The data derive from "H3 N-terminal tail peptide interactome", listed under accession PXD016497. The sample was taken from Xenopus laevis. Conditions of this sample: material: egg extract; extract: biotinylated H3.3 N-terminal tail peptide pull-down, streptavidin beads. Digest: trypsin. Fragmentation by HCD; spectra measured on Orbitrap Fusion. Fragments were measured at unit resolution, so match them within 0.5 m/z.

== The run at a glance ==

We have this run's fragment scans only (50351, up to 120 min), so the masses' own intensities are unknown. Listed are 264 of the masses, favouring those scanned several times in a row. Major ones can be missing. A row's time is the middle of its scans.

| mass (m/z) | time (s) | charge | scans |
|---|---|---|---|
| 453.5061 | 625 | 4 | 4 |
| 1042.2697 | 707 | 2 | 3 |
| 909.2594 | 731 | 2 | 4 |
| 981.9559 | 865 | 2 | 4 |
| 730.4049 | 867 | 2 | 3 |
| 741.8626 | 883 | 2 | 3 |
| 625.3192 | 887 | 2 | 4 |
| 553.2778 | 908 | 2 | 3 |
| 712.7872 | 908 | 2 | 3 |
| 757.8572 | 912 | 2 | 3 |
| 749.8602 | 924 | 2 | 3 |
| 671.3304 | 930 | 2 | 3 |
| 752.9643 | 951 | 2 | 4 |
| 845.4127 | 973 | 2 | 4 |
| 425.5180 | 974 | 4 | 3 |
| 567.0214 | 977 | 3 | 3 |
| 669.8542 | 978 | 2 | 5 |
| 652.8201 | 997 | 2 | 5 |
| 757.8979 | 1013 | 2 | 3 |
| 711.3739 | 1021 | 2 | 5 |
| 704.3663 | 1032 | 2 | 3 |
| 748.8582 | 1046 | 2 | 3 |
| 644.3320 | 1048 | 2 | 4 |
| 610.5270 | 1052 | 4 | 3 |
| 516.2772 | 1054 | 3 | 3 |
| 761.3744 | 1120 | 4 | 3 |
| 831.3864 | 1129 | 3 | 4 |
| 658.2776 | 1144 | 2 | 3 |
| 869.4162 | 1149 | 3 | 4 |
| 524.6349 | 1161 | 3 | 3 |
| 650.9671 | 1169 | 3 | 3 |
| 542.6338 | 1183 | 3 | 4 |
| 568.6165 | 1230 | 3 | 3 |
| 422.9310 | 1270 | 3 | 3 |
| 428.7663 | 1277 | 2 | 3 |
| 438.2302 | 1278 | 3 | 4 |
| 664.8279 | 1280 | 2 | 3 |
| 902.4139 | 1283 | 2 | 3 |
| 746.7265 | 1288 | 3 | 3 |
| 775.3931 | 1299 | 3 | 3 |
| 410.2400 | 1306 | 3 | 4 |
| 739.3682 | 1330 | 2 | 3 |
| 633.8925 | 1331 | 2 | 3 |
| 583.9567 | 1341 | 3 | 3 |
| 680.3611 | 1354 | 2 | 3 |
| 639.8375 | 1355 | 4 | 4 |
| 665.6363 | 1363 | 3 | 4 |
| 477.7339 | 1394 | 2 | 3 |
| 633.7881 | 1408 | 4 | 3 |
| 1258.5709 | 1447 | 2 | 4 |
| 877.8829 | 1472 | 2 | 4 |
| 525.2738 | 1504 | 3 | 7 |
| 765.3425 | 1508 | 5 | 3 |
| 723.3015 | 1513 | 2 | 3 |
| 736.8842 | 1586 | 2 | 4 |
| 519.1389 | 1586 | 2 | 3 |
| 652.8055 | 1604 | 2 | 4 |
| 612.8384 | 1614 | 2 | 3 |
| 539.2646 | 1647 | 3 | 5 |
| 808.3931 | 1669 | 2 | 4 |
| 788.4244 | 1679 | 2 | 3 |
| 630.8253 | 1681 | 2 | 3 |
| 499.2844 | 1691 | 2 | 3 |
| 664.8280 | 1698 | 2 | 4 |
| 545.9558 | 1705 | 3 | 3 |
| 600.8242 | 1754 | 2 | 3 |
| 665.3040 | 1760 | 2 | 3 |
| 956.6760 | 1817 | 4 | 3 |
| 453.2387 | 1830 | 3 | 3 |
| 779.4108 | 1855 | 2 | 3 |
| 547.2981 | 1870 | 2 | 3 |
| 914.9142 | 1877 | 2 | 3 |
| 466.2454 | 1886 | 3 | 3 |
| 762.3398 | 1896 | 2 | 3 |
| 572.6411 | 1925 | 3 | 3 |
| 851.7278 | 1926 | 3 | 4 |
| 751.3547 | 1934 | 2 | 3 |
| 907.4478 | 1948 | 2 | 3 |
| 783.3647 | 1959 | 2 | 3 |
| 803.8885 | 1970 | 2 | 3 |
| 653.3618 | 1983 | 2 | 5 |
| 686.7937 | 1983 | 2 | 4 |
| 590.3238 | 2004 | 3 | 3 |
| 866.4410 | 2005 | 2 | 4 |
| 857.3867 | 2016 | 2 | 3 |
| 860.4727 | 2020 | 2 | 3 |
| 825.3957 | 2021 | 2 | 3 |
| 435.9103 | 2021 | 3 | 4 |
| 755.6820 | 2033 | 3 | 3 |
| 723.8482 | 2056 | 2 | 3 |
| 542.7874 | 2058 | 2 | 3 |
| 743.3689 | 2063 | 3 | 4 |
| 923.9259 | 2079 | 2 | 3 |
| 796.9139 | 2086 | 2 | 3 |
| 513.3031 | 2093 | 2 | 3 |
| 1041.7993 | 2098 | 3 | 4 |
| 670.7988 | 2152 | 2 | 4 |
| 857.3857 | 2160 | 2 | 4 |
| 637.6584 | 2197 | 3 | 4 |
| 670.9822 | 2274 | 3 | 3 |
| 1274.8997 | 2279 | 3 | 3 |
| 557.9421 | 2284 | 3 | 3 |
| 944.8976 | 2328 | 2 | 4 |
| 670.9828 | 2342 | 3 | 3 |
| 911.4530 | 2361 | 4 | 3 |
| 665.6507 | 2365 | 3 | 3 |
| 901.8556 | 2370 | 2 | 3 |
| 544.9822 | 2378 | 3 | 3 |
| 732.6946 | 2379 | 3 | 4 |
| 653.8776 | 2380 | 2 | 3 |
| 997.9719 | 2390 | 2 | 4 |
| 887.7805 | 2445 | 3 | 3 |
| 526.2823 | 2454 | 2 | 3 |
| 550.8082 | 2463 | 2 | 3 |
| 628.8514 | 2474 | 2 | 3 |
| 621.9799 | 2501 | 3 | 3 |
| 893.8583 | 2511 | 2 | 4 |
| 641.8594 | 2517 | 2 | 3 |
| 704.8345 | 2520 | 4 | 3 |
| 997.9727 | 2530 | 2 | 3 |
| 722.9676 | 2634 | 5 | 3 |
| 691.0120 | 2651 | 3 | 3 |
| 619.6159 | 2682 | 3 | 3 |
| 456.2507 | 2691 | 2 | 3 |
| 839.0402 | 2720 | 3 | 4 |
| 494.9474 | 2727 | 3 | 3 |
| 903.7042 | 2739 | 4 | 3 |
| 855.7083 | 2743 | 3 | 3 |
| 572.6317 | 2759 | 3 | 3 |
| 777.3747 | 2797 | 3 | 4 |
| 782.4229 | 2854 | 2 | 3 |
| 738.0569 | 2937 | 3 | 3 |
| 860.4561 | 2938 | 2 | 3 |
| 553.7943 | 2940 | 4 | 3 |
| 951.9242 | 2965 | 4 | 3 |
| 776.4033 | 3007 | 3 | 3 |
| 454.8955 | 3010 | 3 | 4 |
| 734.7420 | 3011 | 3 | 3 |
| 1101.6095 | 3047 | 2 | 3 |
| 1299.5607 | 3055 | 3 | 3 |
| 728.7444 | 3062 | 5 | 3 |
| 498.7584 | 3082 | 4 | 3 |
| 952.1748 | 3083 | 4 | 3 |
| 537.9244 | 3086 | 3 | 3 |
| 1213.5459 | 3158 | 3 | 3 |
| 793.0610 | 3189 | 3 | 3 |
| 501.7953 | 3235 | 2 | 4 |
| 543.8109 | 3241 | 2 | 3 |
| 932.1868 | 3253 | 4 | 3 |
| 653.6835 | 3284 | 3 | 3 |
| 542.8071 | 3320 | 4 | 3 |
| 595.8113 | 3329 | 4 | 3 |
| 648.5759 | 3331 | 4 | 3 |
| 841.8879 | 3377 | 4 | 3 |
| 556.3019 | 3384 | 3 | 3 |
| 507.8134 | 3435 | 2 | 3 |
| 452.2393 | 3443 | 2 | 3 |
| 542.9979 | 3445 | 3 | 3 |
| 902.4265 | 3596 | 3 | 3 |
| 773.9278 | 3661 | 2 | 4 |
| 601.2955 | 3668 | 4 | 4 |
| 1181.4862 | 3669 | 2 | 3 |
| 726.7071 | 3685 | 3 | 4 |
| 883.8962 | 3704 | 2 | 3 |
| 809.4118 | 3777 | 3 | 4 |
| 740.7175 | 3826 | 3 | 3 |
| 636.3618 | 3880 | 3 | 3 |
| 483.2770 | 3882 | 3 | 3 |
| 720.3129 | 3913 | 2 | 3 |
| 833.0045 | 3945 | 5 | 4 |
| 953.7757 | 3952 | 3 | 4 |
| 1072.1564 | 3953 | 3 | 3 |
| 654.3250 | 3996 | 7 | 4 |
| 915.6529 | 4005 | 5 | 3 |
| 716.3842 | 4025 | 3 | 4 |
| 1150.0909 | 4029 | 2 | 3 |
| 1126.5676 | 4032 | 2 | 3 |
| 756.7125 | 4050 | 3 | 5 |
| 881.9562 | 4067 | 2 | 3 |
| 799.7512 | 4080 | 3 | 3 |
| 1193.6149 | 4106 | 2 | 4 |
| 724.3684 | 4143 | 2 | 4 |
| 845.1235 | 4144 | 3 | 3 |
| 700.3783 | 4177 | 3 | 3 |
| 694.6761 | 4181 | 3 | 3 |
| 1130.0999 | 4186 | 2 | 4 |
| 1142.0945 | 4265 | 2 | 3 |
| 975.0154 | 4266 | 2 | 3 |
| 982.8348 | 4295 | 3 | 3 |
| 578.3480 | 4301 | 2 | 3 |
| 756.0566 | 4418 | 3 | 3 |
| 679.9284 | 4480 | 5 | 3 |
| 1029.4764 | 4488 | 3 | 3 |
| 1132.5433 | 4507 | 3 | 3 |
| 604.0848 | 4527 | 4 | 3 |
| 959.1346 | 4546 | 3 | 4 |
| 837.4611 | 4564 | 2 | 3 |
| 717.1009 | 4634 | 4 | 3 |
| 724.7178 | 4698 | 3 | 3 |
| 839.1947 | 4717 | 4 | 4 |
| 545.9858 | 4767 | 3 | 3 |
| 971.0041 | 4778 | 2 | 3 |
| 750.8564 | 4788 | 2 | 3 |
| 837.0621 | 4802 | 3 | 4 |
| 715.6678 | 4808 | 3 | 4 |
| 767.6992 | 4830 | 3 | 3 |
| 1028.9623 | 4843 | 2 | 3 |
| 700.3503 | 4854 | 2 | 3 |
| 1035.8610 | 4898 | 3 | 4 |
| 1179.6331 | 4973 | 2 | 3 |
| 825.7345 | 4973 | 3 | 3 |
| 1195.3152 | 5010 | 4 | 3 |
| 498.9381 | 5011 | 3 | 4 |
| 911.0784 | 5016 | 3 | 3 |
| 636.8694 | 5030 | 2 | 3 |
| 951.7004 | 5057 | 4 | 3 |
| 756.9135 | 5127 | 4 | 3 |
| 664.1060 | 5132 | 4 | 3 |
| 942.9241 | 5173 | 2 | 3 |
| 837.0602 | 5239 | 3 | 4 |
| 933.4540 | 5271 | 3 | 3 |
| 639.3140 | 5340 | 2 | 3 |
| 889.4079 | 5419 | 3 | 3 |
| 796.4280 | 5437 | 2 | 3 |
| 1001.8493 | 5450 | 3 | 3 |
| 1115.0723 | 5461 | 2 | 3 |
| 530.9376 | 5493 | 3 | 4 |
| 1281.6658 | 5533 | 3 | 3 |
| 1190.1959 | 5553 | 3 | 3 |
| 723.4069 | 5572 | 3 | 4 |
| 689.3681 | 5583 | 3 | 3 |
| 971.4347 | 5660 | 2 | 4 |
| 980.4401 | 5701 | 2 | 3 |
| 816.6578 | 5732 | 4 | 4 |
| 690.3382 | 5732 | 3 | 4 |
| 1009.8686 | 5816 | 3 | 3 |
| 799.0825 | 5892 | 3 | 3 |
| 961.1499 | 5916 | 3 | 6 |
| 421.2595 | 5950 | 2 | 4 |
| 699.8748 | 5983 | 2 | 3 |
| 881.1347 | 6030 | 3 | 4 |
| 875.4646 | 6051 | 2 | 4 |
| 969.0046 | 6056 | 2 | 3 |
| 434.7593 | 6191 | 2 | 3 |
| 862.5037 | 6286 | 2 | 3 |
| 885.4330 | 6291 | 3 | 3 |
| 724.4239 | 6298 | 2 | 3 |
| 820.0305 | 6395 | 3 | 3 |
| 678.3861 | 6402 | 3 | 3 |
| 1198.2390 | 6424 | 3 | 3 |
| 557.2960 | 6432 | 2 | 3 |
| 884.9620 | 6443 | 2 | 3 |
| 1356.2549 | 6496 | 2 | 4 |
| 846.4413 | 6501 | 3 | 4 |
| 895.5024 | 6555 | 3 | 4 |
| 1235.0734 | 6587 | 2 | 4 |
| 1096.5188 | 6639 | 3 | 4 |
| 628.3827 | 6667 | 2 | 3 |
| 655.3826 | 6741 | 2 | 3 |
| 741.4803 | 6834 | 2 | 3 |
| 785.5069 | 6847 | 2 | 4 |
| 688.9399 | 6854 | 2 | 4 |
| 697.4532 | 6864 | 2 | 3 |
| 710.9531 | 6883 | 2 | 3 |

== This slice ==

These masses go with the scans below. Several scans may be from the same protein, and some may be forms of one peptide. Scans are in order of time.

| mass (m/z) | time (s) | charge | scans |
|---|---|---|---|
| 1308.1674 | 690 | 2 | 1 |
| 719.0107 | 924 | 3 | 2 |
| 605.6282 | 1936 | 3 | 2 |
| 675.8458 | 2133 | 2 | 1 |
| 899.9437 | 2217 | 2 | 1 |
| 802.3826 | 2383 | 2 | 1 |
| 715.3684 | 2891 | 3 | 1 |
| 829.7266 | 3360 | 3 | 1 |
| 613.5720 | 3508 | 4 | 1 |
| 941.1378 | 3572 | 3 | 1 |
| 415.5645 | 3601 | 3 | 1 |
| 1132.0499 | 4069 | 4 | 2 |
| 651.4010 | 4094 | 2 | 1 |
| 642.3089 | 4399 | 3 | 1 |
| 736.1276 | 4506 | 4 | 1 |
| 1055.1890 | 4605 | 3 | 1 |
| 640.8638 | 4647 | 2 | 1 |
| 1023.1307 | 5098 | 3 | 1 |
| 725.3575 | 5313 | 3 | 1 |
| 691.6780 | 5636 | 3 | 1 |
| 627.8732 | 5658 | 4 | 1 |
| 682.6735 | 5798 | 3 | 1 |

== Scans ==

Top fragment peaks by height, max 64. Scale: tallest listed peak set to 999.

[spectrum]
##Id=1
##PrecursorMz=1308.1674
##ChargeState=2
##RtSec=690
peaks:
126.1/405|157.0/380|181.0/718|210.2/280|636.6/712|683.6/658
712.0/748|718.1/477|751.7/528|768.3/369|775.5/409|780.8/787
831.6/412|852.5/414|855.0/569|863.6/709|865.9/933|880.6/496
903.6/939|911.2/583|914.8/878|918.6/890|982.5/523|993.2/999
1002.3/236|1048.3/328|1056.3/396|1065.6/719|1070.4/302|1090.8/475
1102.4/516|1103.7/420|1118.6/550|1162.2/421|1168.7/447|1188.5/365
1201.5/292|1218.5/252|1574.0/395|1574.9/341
Best hit: unidentified

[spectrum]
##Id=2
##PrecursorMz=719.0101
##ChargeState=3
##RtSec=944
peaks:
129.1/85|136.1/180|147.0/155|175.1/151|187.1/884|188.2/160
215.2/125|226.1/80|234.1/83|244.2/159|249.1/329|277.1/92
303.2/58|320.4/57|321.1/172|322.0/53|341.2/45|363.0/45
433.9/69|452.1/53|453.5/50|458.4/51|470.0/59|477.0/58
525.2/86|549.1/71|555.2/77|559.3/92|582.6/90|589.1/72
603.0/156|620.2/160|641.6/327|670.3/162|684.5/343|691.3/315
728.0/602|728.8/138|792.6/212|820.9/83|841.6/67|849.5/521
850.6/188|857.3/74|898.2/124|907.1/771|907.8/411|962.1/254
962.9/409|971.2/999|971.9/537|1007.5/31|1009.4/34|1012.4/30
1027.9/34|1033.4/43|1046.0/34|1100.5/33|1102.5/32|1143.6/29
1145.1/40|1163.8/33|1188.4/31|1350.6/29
Best hit: TLQDNESYSAQRFPNTQR (almost certain)
Source protein: Large proline-rich protein bag6-A (Bag6-a, Q9YHD3)
Labelled peaks: y1 at 175.1, y2 at 303.2, y9++ at 559.3, y10++ at 603.0, y11++ at 684.5, y12++ at 728.0, y13++ at 792.6, y14++ at 849.5, y15++ at 907.1, y16++ at 971.2, b2 at 215.2, b4 at 458.4, y9-NH3 at 1100.5, y11-NH3 at 1350.6, y15-H2O++ at 898.2, y16-H2O++ at 962.1, a2 at 187.1, Imm-Y at 136.1

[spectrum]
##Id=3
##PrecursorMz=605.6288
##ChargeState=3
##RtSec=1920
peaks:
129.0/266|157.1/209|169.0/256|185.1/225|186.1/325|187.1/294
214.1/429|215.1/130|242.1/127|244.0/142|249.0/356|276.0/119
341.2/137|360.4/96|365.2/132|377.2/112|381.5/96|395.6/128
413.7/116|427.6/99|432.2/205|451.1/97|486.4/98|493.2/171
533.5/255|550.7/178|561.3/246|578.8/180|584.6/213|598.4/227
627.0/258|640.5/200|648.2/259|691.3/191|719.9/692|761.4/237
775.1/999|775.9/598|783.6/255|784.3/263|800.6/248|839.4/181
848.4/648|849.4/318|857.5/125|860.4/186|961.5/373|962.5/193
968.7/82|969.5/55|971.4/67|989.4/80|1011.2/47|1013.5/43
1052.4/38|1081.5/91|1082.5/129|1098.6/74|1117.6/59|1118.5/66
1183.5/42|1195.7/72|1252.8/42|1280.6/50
Best hit: TM(ox)QGEGPHLSLSEAVSR (almost certain)
Source protein: Large proline-rich protein bag6-A (Bag6-a, Q9YHD3) (or a close relative)
Labelled peaks: y4 at 432.2, y5 at 561.3, y6 at 648.2, y7 at 761.4, y7++ at 381.5, y8 at 848.4, y9 at 961.5, y10 at 1098.6, y11 at 1195.7, y11++ at 598.4, y12 at 1252.8, y12++ at 627.0, y13++ at 691.3, y14++ at 719.9, y15++ at 784.3, y16++ at 857.5, b2 at 249.0, b3 at 377.2, b8++ at 427.6, b11++ at 584.6, y1-H2O at 157.1, y2-H2O at 244.0, y10-NH3 at 1081.5, y15-H2O++ at 775.1, y8 13C at 849.4, y9 13C at 962.5

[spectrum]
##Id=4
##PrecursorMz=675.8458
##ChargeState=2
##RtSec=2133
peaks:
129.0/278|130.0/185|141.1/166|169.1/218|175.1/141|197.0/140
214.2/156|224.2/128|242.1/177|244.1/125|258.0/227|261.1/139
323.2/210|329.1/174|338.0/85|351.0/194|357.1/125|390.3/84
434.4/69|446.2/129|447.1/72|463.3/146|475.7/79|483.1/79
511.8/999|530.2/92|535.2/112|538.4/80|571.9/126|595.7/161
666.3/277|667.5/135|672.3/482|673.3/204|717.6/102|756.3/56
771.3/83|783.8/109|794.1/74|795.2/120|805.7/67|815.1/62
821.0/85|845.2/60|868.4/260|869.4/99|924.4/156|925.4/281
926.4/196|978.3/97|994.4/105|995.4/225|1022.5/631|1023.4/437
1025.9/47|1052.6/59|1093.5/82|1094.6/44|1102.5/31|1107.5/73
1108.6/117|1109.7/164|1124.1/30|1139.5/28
Best hit: GCPAPGPVPEGTIR (almost certain)
Source protein: Glutathione S-transferase omega (MGC82327, Q6NRQ9)
Labelled peaks: y1 at 175.1, y4 at 446.2, y6 at 672.3, y7 at 771.3, y8 at 868.4, y9 at 925.4, y9++ at 463.3, y10 at 1022.5, y10++ at 511.8, y11 at 1093.5, y12++ at 595.7, b3 at 258.0, b4 at 329.1, b6 at 483.1, y6 13C at 673.3, y8 13C at 869.4, y9 13C at 926.4, y10 13C at 1023.4, y11 13C at 1094.6

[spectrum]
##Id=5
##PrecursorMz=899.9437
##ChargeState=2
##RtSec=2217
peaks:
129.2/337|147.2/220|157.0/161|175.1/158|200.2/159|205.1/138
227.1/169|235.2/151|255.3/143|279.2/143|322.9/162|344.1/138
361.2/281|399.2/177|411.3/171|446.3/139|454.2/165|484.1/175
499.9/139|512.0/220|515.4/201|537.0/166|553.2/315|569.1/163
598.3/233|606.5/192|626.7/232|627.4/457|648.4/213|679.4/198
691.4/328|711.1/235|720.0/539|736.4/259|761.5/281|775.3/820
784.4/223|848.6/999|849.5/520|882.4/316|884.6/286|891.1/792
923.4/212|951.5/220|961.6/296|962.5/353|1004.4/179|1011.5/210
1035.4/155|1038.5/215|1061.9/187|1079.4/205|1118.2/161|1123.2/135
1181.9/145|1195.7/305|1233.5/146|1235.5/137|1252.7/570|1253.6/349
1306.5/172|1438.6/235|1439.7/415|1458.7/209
Compared with scan 3, this peptide measures about 15.99 Da lighter. Shared peaks include scan 3's y7, y8, y9, y11, y11++, y12, y13++ and y15++.
Best hit: TMQGEGPHLSLSEAVSR (almost certain)
Source protein: Large proline-rich protein bag6-A (Bag6-a, Q9YHD3) (or a close relative)
Labelled peaks: y1 at 175.1, y6 at 648.4, y7 at 761.5, y8 at 848.6, y9 at 961.6, y11 at 1195.7, y11++ at 598.3, y12 at 1252.7, y13++ at 691.4, y15++ at 784.4, b9 at 951.5, b10 at 1038.5, y1-H2O at 157.0, b3-NH3 at 344.1, a2 at 205.1, a9 at 923.4, b3 or y3 at 361.2, y14++ or b14++ at 720.0, b14 or y14 at 1438.6, precursor-H2O++ at 891.1, y8 13C at 849.5, y12 13C at 1253.6

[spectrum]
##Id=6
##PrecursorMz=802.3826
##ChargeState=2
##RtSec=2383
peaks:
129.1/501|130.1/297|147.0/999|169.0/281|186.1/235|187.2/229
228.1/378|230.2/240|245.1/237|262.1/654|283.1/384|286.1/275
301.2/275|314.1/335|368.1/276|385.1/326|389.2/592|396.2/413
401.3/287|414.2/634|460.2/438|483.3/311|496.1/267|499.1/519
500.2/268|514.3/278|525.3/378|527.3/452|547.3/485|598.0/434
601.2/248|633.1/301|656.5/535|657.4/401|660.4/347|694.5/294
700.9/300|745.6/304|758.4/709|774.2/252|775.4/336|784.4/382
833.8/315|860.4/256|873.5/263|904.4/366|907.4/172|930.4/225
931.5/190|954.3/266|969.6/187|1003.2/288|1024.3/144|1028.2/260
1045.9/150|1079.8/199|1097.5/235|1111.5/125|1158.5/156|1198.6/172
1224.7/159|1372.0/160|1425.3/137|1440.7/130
Best hit: GQGAVSTVTEGQLNDQ (almost certain)
Source protein: Protein SEC13 homolog (sec13.S, Q7ZYJ8)
Labelled peaks: y1 at 147.0, y2 at 262.1, y8 at 904.4, y9 at 1003.2, b2 at 186.1, b4 at 314.1, b7 at 601.2, b10 at 930.4, y1-H2O at 129.1, y2-NH3 at 245.1, b2-NH3 at 169.0, b5-NH3 at 396.2, b12-H2O at 1097.5, b15-NH3 at 1440.7, a4 at 286.1

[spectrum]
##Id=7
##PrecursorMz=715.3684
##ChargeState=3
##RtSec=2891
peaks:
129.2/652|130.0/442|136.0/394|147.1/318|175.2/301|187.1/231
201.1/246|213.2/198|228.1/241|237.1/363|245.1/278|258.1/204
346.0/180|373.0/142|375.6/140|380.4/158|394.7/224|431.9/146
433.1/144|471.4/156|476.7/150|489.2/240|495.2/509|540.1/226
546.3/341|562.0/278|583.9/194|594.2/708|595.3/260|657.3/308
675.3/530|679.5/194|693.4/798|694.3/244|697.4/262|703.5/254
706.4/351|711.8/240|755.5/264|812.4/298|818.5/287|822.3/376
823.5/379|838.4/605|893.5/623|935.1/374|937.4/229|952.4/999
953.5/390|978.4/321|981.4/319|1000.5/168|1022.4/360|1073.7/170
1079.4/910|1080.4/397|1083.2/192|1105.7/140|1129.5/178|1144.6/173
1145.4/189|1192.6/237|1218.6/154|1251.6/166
Best hit: DELHVVEAEGINYEGKTIK (almost certain)
Source protein: Nucleophosmin (npm1, P07222)
Labelled peaks: y1 at 147.1, y4 at 489.2, y5 at 546.3, y6 at 675.3, y7 at 838.4, y8 at 952.4, y8++ at 476.7, y10++ at 562.0, y11 at 1251.6, b4 at 495.2, b5 at 594.2, b6 at 693.4, b7 at 822.3, b8 at 893.5, b9 at 1022.4, b10 at 1079.4, b10++ at 540.1, b11 at 1192.6, b2 or y4++ at 245.1, Imm-Y at 136.0, b5 13C at 595.3, b6 13C at 694.3, y8 13C at 953.5, b10 13C at 1080.4

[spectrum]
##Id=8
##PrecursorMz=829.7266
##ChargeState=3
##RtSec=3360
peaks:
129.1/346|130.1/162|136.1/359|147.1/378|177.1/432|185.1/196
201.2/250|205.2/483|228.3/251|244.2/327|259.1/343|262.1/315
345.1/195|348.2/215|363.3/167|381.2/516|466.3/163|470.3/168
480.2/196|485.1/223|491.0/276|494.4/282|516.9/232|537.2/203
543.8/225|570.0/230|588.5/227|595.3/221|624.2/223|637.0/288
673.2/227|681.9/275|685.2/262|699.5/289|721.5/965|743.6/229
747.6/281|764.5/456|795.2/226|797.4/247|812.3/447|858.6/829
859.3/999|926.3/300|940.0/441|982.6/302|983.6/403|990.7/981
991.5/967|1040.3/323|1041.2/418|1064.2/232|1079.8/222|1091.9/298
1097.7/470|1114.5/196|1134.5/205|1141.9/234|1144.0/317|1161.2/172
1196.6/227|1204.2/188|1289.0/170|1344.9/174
Best hit: GFGFVTYSSTDEVDAAMTARPHK (almost certain)
Source protein: Heterogeneous nuclear ribonucleoprotein A1 S homeolog (hnrnpa1.S, Q7ZX33)
Labelled peaks: y1 at 147.1, y3 at 381.2, y4 at 537.2, y9 at 982.6, y10 at 1097.7, y11 at 1196.6, y15+++ at 543.8, y16++ at 858.6, y17++ at 940.0, y18++ at 990.7, y19++ at 1040.3, y21++ at 1141.9, b2 at 205.2, b3 at 262.1, b8 at 859.3, y1-H2O at 129.1, b3-H2O at 244.2, a2 at 177.1, a5 at 480.2, Imm-Y at 136.1

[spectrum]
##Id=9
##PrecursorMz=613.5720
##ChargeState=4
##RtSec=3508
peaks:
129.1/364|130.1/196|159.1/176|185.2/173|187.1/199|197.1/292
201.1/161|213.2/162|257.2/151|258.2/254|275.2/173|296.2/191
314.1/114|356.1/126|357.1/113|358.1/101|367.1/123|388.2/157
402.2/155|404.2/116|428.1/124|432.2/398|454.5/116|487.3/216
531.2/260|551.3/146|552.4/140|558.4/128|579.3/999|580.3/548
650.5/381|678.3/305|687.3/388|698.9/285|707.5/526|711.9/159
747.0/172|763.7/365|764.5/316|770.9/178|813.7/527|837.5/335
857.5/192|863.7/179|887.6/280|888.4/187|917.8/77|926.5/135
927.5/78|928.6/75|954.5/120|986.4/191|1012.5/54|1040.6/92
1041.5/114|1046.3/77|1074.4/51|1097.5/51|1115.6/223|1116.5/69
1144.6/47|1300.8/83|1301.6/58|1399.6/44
Best hit: RGFAFVTFEDHDSVDKIVIQK (almost certain)
Source protein: Heterogeneous nuclear ribonucleoprotein A1 S homeolog (hnrnpa1.S, Q7ZX33)
Labelled peaks: y2 at 275.2, y3 at 388.2, y4 at 487.3, y10 at 1144.6, y11+++ at 428.1, y12++ at 698.9, y13++ at 763.7, y14+++ at 558.4, y15++ at 887.6, y18++ at 1046.3, b4 at 432.2, b5 at 579.3, b6 at 678.3, b12++ at 711.9, y2-H2O at 257.2, y2-NH3 at 258.2, y9-NH3 at 1012.5, b2-NH3 at 197.1, a4 at 404.2, a5 at 551.3, a1 or y1-H2O at 129.1, b8 or b16++ at 926.5

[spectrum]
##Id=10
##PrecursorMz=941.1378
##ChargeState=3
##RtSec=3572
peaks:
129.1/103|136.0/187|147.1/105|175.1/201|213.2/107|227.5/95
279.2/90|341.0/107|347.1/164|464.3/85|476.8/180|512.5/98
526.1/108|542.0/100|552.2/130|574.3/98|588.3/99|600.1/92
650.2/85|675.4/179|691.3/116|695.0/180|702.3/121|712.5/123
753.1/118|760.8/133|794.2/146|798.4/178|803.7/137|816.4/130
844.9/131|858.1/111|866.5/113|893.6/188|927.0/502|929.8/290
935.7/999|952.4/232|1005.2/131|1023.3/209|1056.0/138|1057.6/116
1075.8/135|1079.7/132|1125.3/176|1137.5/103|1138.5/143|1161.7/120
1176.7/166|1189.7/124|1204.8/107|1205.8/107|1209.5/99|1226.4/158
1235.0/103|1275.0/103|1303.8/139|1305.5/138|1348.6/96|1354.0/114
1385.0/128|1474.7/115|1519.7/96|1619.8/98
Best hit: TNRLAELEEFVNGPNNAHIQQVGDR (almost certain)
Source protein: Clathrin heavy chain (cltc.S, A0A8J1MF51)
Labelled peaks: y1 at 175.1, y3 at 347.1, y5 at 574.3, y6 at 702.3, y8 at 952.4, y8++ at 476.8, y9++ at 512.5, y10 at 1137.5, y12 at 1348.6, y14 at 1519.7, y14++ at 760.8, y23++ at 1303.8, b7 at 798.4, b8++ at 464.3, b23+++ at 844.9

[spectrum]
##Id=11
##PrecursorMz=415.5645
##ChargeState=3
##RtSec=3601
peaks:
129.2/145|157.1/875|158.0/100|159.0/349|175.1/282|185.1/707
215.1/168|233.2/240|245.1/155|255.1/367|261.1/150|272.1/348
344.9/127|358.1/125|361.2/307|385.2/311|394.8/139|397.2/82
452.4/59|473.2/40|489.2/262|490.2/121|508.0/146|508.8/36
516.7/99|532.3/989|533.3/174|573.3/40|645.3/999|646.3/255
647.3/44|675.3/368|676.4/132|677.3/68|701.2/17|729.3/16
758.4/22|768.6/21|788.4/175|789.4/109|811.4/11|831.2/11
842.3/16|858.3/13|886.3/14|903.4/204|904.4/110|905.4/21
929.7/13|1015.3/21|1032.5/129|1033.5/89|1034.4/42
Best hit: VIEDLWKWR (almost certain)
Source protein: Nucleophosmin (npm1, P07222)
Labelled peaks: y1 at 175.1, y2 at 361.2, y3 at 489.2, y3++ at 245.1, y4 at 675.3, y5 at 788.4, y5++ at 394.8, y6 at 903.4, y6++ at 452.4, y7 at 1032.5, y7++ at 516.7, y7+++ at 344.9, y8++ at 573.3, y1-H2O at 157.1, a2 at 185.1, Imm-W at 159.0, y4 13C at 676.4, y5 13C at 789.4, y6 13C at 904.4, y7 13C at 1033.5

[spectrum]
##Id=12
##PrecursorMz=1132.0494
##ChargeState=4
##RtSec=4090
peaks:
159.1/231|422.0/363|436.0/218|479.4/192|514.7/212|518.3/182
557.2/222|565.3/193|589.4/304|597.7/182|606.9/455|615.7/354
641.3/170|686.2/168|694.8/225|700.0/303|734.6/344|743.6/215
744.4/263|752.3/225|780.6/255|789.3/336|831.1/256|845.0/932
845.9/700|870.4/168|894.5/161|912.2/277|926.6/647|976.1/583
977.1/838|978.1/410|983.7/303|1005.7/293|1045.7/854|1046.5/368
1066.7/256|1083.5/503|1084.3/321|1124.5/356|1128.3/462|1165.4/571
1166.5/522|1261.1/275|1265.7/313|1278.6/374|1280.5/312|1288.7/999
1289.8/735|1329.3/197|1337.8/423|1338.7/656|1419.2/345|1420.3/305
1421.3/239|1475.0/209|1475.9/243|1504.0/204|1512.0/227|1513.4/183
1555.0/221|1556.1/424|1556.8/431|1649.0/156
Best hit: not identified

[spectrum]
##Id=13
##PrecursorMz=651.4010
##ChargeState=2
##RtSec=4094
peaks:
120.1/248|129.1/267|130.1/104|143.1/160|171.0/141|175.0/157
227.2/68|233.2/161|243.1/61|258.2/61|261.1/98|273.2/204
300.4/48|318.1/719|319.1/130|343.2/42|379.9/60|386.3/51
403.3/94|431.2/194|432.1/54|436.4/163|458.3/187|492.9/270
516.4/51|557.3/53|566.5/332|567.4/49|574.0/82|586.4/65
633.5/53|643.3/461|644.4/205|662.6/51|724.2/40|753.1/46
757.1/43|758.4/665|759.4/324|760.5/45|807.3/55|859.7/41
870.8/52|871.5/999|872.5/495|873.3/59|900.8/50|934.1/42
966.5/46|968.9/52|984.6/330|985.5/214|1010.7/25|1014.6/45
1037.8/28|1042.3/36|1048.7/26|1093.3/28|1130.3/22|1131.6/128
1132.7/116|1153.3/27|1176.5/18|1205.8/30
Best hit: GLFIIDGKGILR (almost certain)
Source protein: Peroxiredoxin-2 (XELAEV_18019080mg, A0A974HUI4)
Labelled peaks: y1 at 175.0, y4 at 458.3, y5 at 586.4, y6 at 643.3, y7 at 758.4, y7++ at 379.9, y8 at 871.5, y8++ at 436.4, y9 at 984.6, y9++ at 492.9, y10 at 1131.6, y10++ at 566.5, b2 at 171.0, b3 at 318.1, b4 at 431.2, b10 at 1014.6, y9-H2O at 966.5, a2 at 143.1, a4 at 403.3, a5 at 516.4, Imm-F at 120.1, b4 13C at 432.1, y6 13C at 644.4, y7 13C at 759.4, y8 13C at 872.5, y9 13C at 985.5, y10 13C at 1132.7

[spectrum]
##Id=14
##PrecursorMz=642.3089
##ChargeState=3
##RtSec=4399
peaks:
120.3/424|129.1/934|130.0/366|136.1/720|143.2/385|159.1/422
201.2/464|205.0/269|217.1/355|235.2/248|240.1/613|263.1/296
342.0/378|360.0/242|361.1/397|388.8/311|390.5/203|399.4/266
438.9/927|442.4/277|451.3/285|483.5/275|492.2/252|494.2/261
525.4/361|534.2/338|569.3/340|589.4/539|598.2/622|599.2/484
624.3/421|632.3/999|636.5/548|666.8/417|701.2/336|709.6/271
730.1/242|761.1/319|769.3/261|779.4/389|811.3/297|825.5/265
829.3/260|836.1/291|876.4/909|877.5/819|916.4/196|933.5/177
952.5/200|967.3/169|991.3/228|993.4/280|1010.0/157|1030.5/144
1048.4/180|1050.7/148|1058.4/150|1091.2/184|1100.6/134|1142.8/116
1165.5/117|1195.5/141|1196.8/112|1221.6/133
Best hit: QQEDDLGFDPFDITRK as its M+1 isotope (highly likely)
Source protein: CCR4-NOT transcription complex subunit 4 (cnot4.S, A0A8J0UT08)
Labelled peaks: y5 at 632.3, y6 at 779.4, y7 at 876.4, y7++ at 438.9, y8 at 991.3, y10 at 1195.5, y10++ at 598.2, y10+++ at 399.4, b8 at 933.5, b9 at 1048.4, b13++ at 761.1, b14++ at 811.3, y14-H2O++ at 825.5, b7-NH3 at 769.3, y1-H2O or b2++ at 129.1, Imm-F at 120.3

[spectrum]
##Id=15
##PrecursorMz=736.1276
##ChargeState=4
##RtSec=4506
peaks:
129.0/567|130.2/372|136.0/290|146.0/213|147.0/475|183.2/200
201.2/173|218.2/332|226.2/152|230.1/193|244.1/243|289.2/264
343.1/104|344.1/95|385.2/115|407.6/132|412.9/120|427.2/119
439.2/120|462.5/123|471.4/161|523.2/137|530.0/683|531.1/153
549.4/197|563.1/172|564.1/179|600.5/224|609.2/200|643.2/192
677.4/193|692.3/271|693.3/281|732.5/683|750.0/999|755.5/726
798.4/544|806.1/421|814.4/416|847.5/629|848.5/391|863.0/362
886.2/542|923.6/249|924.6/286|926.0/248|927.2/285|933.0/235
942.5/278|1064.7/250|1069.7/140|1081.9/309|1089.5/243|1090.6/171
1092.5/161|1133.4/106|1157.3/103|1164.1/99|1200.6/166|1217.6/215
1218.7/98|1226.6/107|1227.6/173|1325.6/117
Best hit: (ac)-MLSRPKPGESEEDLLQFQHQFLAAK (almost certain)
Source protein: RNA polymerase II-associated protein 1 (XELAEV_18041091mg, A0A974C1H2)
Labelled peaks: y1 at 147.0, y2 at 218.2, y3 at 289.2, y5 at 549.4, y6 at 677.4, y7 at 814.4, y8 at 942.5, y9 at 1089.5, y10 at 1217.6, y23+++ at 886.2, y24+++ at 923.6, b6 at 755.5, b7++ at 427.2, b12++ at 692.3, b13++ at 750.0, b15++ at 863.0, b16++ at 927.2, b18++ at 1064.7, b19++ at 1133.4, b20+++ at 798.4, b21+++ at 847.5, y1-H2O at 129.0, y2-NH3 at 201.2, y8-H2O at 924.6, a1 at 146.0, y9 13C at 1090.6, y10 13C at 1218.7

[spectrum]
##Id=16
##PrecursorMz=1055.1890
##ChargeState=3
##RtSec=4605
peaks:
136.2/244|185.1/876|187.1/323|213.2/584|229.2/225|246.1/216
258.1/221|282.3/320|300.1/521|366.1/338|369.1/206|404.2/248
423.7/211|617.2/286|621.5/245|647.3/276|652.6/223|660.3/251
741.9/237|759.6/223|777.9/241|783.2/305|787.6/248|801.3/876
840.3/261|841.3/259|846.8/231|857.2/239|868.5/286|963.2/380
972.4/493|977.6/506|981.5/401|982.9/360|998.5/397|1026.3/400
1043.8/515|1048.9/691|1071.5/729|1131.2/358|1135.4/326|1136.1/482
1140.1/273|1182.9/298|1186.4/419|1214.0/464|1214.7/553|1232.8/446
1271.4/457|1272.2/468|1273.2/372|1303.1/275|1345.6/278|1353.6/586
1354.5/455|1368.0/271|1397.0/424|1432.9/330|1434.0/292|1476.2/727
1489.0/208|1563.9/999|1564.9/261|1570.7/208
Best hit: LVSASYDGTAQVWDVLQEEPLSNYRGHK as its M+1 isotope (highly likely)
Source protein: Gem-associated protein 5-like isoform X1 (LOC108710817, A0A8J1MKQ4)
Labelled peaks: y5 at 660.3, y9 at 1071.5, y13 at 1570.7, y19++ at 1135.4, y21++ at 1214.0, y22++ at 1271.4, y23++ at 1353.6, y24++ at 1397.0, y26++ at 1476.2, b2 at 213.2, b3 at 300.1, b6 at 621.5, a2 at 185.1, precursor-H2O+++ at 1048.9, Imm-Y at 136.2

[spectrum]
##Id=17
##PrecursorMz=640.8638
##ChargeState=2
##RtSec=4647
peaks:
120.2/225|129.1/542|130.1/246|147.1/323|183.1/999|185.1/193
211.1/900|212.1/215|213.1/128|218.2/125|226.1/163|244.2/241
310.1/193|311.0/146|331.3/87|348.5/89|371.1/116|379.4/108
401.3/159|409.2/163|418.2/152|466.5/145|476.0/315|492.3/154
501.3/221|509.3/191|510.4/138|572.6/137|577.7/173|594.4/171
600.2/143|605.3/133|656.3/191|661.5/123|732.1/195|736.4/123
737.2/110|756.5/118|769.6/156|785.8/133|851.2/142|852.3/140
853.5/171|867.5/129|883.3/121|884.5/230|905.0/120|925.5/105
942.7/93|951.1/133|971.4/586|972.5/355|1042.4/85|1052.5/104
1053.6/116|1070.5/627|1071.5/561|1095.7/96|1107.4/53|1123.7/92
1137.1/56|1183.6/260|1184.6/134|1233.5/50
Best hit: PLVSDLTHSIAK (almost certain)
Source protein: Peroxiredoxin-2 (XELAEV_18019080mg, A0A974HUI4)
Labelled peaks: y1 at 147.1, y2 at 218.2, y3 at 331.3, y4 at 418.2, y6 at 656.3, y8 at 884.5, y9 at 971.4, y10 at 1070.5, y11 at 1183.6, b2 at 211.1, b3 at 310.1, b9++ at 476.0, y1-H2O at 129.1, a2 at 183.1, y9 13C at 972.5, y11 13C at 1184.6

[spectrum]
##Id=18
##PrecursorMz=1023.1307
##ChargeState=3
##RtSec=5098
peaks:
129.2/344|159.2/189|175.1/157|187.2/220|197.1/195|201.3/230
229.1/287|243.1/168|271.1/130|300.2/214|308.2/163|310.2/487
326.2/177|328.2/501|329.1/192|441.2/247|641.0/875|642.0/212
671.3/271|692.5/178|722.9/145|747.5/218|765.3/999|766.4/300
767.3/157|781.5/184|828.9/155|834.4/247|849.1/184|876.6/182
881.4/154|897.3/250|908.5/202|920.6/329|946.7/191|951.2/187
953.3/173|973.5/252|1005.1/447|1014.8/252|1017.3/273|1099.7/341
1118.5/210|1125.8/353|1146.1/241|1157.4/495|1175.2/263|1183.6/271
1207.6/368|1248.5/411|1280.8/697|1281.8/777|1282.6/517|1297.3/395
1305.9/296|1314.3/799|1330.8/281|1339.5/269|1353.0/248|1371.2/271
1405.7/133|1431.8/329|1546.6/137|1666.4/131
Best hit: (ac)-VSVINTVDTSHEDMIHDAQM(ox)DYYGIR (more likely than not) or (ac)-VSVINTVDTSHEDM(ox)IHDAQMDYYGIR (less likely)
The fragments leave the site open.
Source protein: Protein SEC13 homolog (sec13.S, Q7ZYJ8)
Labelled peaks under the best match: y1 at 175.1, y5 at 671.3, y16++ at 1005.1, y18++ at 1099.7, y19++ at 1157.4, y22++ at 1314.3, y22+++ at 876.6, b2 at 229.1, b3 at 328.2, b4 at 441.2, b22++ at 1280.8, y2-NH3 at 271.1, b3-H2O at 310.2, b23-H2O++ at 1353.0, a3 at 300.2, precursor-H2O+++ at 1017.3

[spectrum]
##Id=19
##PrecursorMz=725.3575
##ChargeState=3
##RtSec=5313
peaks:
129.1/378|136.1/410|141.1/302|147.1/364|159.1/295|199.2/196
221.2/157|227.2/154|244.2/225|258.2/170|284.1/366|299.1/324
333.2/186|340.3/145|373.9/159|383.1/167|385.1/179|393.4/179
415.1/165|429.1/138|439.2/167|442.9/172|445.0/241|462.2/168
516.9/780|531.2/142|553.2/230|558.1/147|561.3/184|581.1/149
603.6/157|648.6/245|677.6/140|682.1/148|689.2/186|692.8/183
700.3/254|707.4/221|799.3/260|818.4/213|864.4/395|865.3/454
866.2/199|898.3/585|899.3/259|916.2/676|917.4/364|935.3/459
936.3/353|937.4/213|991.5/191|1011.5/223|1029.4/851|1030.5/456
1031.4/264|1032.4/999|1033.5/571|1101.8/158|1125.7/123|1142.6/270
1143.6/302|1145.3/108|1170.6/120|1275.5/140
Best hit: DGFWSHSVILPADTSVEWK (almost certain)
Source protein: Starch-binding domain-containing protein 1 (XELAEV_18005855mg, A0A974E027)
Labelled peaks: y1 at 147.1, y2 at 333.2, y3 at 462.2, y4 at 561.3, y7 at 864.4, y8 at 935.3, y9 at 1032.4, y9++ at 516.9, b8 at 916.2, b9 at 1029.4, b10 at 1142.6, y1-H2O at 129.1, b7-H2O at 799.3, b8-H2O at 898.3, Imm-W at 159.1, b8-H2O 13C at 899.3, b9 13C at 1030.5, y9 13C at 1033.5

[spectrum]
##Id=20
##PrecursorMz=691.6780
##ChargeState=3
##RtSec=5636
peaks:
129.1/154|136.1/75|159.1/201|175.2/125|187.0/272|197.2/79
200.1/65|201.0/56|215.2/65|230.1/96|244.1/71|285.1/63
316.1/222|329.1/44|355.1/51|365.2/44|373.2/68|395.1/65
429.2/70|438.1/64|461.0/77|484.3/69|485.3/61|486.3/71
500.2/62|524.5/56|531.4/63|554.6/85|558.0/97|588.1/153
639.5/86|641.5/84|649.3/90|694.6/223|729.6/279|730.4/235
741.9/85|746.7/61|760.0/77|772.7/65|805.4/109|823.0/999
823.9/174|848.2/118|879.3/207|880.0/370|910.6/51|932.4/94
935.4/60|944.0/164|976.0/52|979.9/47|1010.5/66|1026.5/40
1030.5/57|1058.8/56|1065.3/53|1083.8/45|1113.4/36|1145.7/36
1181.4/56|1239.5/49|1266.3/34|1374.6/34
Best hit: DAELWANVLEENNPFRR (almost certain)
Source protein: a variant or close relative of Clathrin heavy chain (cltc.S, A0A8J1MF51)
Labelled peaks: y1 at 175.2, y7 at 932.4, y8++ at 531.4, y9++ at 588.1, y11++ at 694.6, y13++ at 823.0, y14++ at 879.3, y15++ at 944.0, b2 at 187.0, b3 at 316.1, b4 at 429.2, Imm-W at 159.1

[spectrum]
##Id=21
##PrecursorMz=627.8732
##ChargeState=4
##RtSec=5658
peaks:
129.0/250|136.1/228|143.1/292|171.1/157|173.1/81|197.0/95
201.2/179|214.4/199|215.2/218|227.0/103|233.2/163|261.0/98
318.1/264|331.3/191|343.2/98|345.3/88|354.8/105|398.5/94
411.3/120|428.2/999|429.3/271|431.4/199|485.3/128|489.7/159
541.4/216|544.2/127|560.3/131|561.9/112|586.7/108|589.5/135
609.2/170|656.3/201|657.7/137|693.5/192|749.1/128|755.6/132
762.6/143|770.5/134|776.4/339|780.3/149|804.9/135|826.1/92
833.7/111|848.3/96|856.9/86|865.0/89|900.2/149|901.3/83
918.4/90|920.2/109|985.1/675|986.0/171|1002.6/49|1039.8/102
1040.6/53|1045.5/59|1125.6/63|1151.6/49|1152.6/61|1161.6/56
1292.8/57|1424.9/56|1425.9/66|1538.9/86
Compared with scan 13, the neutral mass is about 1206.68 Da heavier. Recurring here: scan 13's b2, b3 and b4. Shifted by that mass, divided by the ion's charge: scan 13's y8++ to 1039.8 (y19++ here).
Best hit: GLFIIDGKGILRQITINDLPVGR (almost certain)
Source protein: Peroxiredoxin-2 (XELAEV_18019080mg, A0A974HUI4)
Labelled peaks: y3 at 331.3, y4 at 428.2, y5 at 541.4, y6 at 656.3, y7 at 770.5, y19++ at 1039.8, y19+++ at 693.5, y21+++ at 780.3, b2 at 171.1, b3 at 318.1, b4 at 431.4, b5 at 544.2, y4-NH3 at 411.3, a2 at 143.1, y4 13C at 429.3

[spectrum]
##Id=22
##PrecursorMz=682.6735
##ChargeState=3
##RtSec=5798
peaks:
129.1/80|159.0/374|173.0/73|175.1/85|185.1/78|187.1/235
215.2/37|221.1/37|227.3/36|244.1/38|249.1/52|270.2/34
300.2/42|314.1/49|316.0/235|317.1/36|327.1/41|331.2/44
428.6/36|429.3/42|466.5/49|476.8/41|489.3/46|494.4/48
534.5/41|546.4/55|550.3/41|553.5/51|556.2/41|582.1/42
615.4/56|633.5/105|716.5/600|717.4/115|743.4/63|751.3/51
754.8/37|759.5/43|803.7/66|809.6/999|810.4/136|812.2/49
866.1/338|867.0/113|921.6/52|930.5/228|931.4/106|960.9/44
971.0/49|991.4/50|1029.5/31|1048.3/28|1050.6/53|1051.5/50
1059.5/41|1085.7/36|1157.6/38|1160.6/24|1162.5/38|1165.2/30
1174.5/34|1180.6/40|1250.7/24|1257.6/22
Best hit: DAELWASVLEENNPFRR (almost certain)
Source protein: a variant or close relative of Clathrin heavy chain (cltc.S, A0A8J1MF51)
Labelled peaks: y1 at 175.1, y2 at 331.2, y9 at 1174.5, y12++ at 716.5, y13++ at 809.6, y14++ at 866.1, y15++ at 930.5, b2 at 187.1, b3 at 316.0, b4 at 429.3, b5 at 615.4, Imm-W at 159.0

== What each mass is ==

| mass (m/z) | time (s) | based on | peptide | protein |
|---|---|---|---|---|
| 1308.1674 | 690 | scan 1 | no label | - |
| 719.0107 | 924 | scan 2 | TLQDNESYSAQRFPNTQR | Bag6-a |
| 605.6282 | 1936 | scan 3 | TM(ox)QGEGPHLSLSEAVSR | Bag6-a (or a close relative) |
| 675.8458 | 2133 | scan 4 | GCPAPGPVPEGTIR | Glutathione S-transferase omega (Q6NRQ9) |
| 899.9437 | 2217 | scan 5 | TMQGEGPHLSLSEAVSR | Bag6-a (or a close relative) |
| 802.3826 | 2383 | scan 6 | GQGAVSTVTEGQLNDQ | sec13.S |
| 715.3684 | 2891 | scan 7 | DELHVVEAEGINYEGKTIK | npm1 |
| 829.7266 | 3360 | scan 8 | GFGFVTYSSTDEVDAAMTARPHK | hnrnpa1.S |
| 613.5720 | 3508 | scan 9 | RGFAFVTFEDHDSVDKIVIQK | hnrnpa1.S |
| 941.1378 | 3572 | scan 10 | TNRLAELEEFVNGPNNAHIQQVGDR | cltc.S |
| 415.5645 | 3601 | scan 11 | VIEDLWKWR | npm1 |
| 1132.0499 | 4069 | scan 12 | no label | - |
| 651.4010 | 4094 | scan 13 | GLFIIDGKGILR | Peroxiredoxin-2 (A0A974HUI4) |
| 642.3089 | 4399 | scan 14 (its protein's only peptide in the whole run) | QQEDDLGFDPFDITRK as its M+1 isotope | cnot4.S (rests on one peptide) |
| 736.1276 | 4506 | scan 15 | (ac)-MLSRPKPGESEEDLLQFQHQFLAAK | RNA polymerase II-associated protein 1 (A0A974C1H2) |
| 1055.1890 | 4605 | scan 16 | LVSASYDGTAQVWDVLQEEPLSNYRGHK as its M+1 isotope | Gem-associated protein 5-like isoform X1 (A0A8J1MKQ4) |
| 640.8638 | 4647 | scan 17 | PLVSDLTHSIAK | Peroxiredoxin-2 (A0A974HUI4) |
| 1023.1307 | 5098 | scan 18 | (ac)-VSVINTVDTSHEDMIHDAQM(ox)DYYGIR (site uncertain) | sec13.S |
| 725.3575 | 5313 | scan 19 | DGFWSHSVILPADTSVEWK | Starch-binding domain-containing protein 1 (A0A974E027) |
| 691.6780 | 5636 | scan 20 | DAELWANVLEENNPFRR | a variant or close relative of cltc.S |
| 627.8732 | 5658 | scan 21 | GLFIIDGKGILRQITINDLPVGR | Peroxiredoxin-2 (A0A974HUI4) |
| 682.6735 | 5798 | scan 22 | DAELWASVLEENNPFRR | a variant or close relative of cltc.S |

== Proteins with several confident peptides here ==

- Scans 2, 3 and 5: 2 peptides of Large proline-rich protein bag6-A (Bag6-a, Q9YHD3). These scans cover residues 1056-1072 and 1112-1129 of its 1135 residues. 1 of the peptides could also come from a close relative.
- Scans 6 and 18: 2 peptides of Protein SEC13 homolog (sec13.S, Q7ZYJ8). These scans cover residues 2-27 and 305-320 of its 320 residues.
- Scans 7 and 11: 2 peptides of Nucleophosmin (npm1, P07222). These scans cover residues 57-75 and 284-292 of its 299 residues.
- Scans 8 and 9: 2 peptides of Heterogeneous nuclear ribonucleoprotein A1 S homeolog (hnrnpa1.S, Q7ZX33). These scans cover residues 56-78 and 146-166 of its 399 residues.
- Scans 10, 20 and 22: 3 peptides of Clathrin heavy chain (cltc.S, A0A8J1MF51) or of its close relatives.
- Scans 13, 17 and 21: 3 peptides of Peroxiredoxin-2 (XELAEV_18019080mg, A0A974HUI4). These scans cover residues 106-117 and 132-154 of its 202 residues.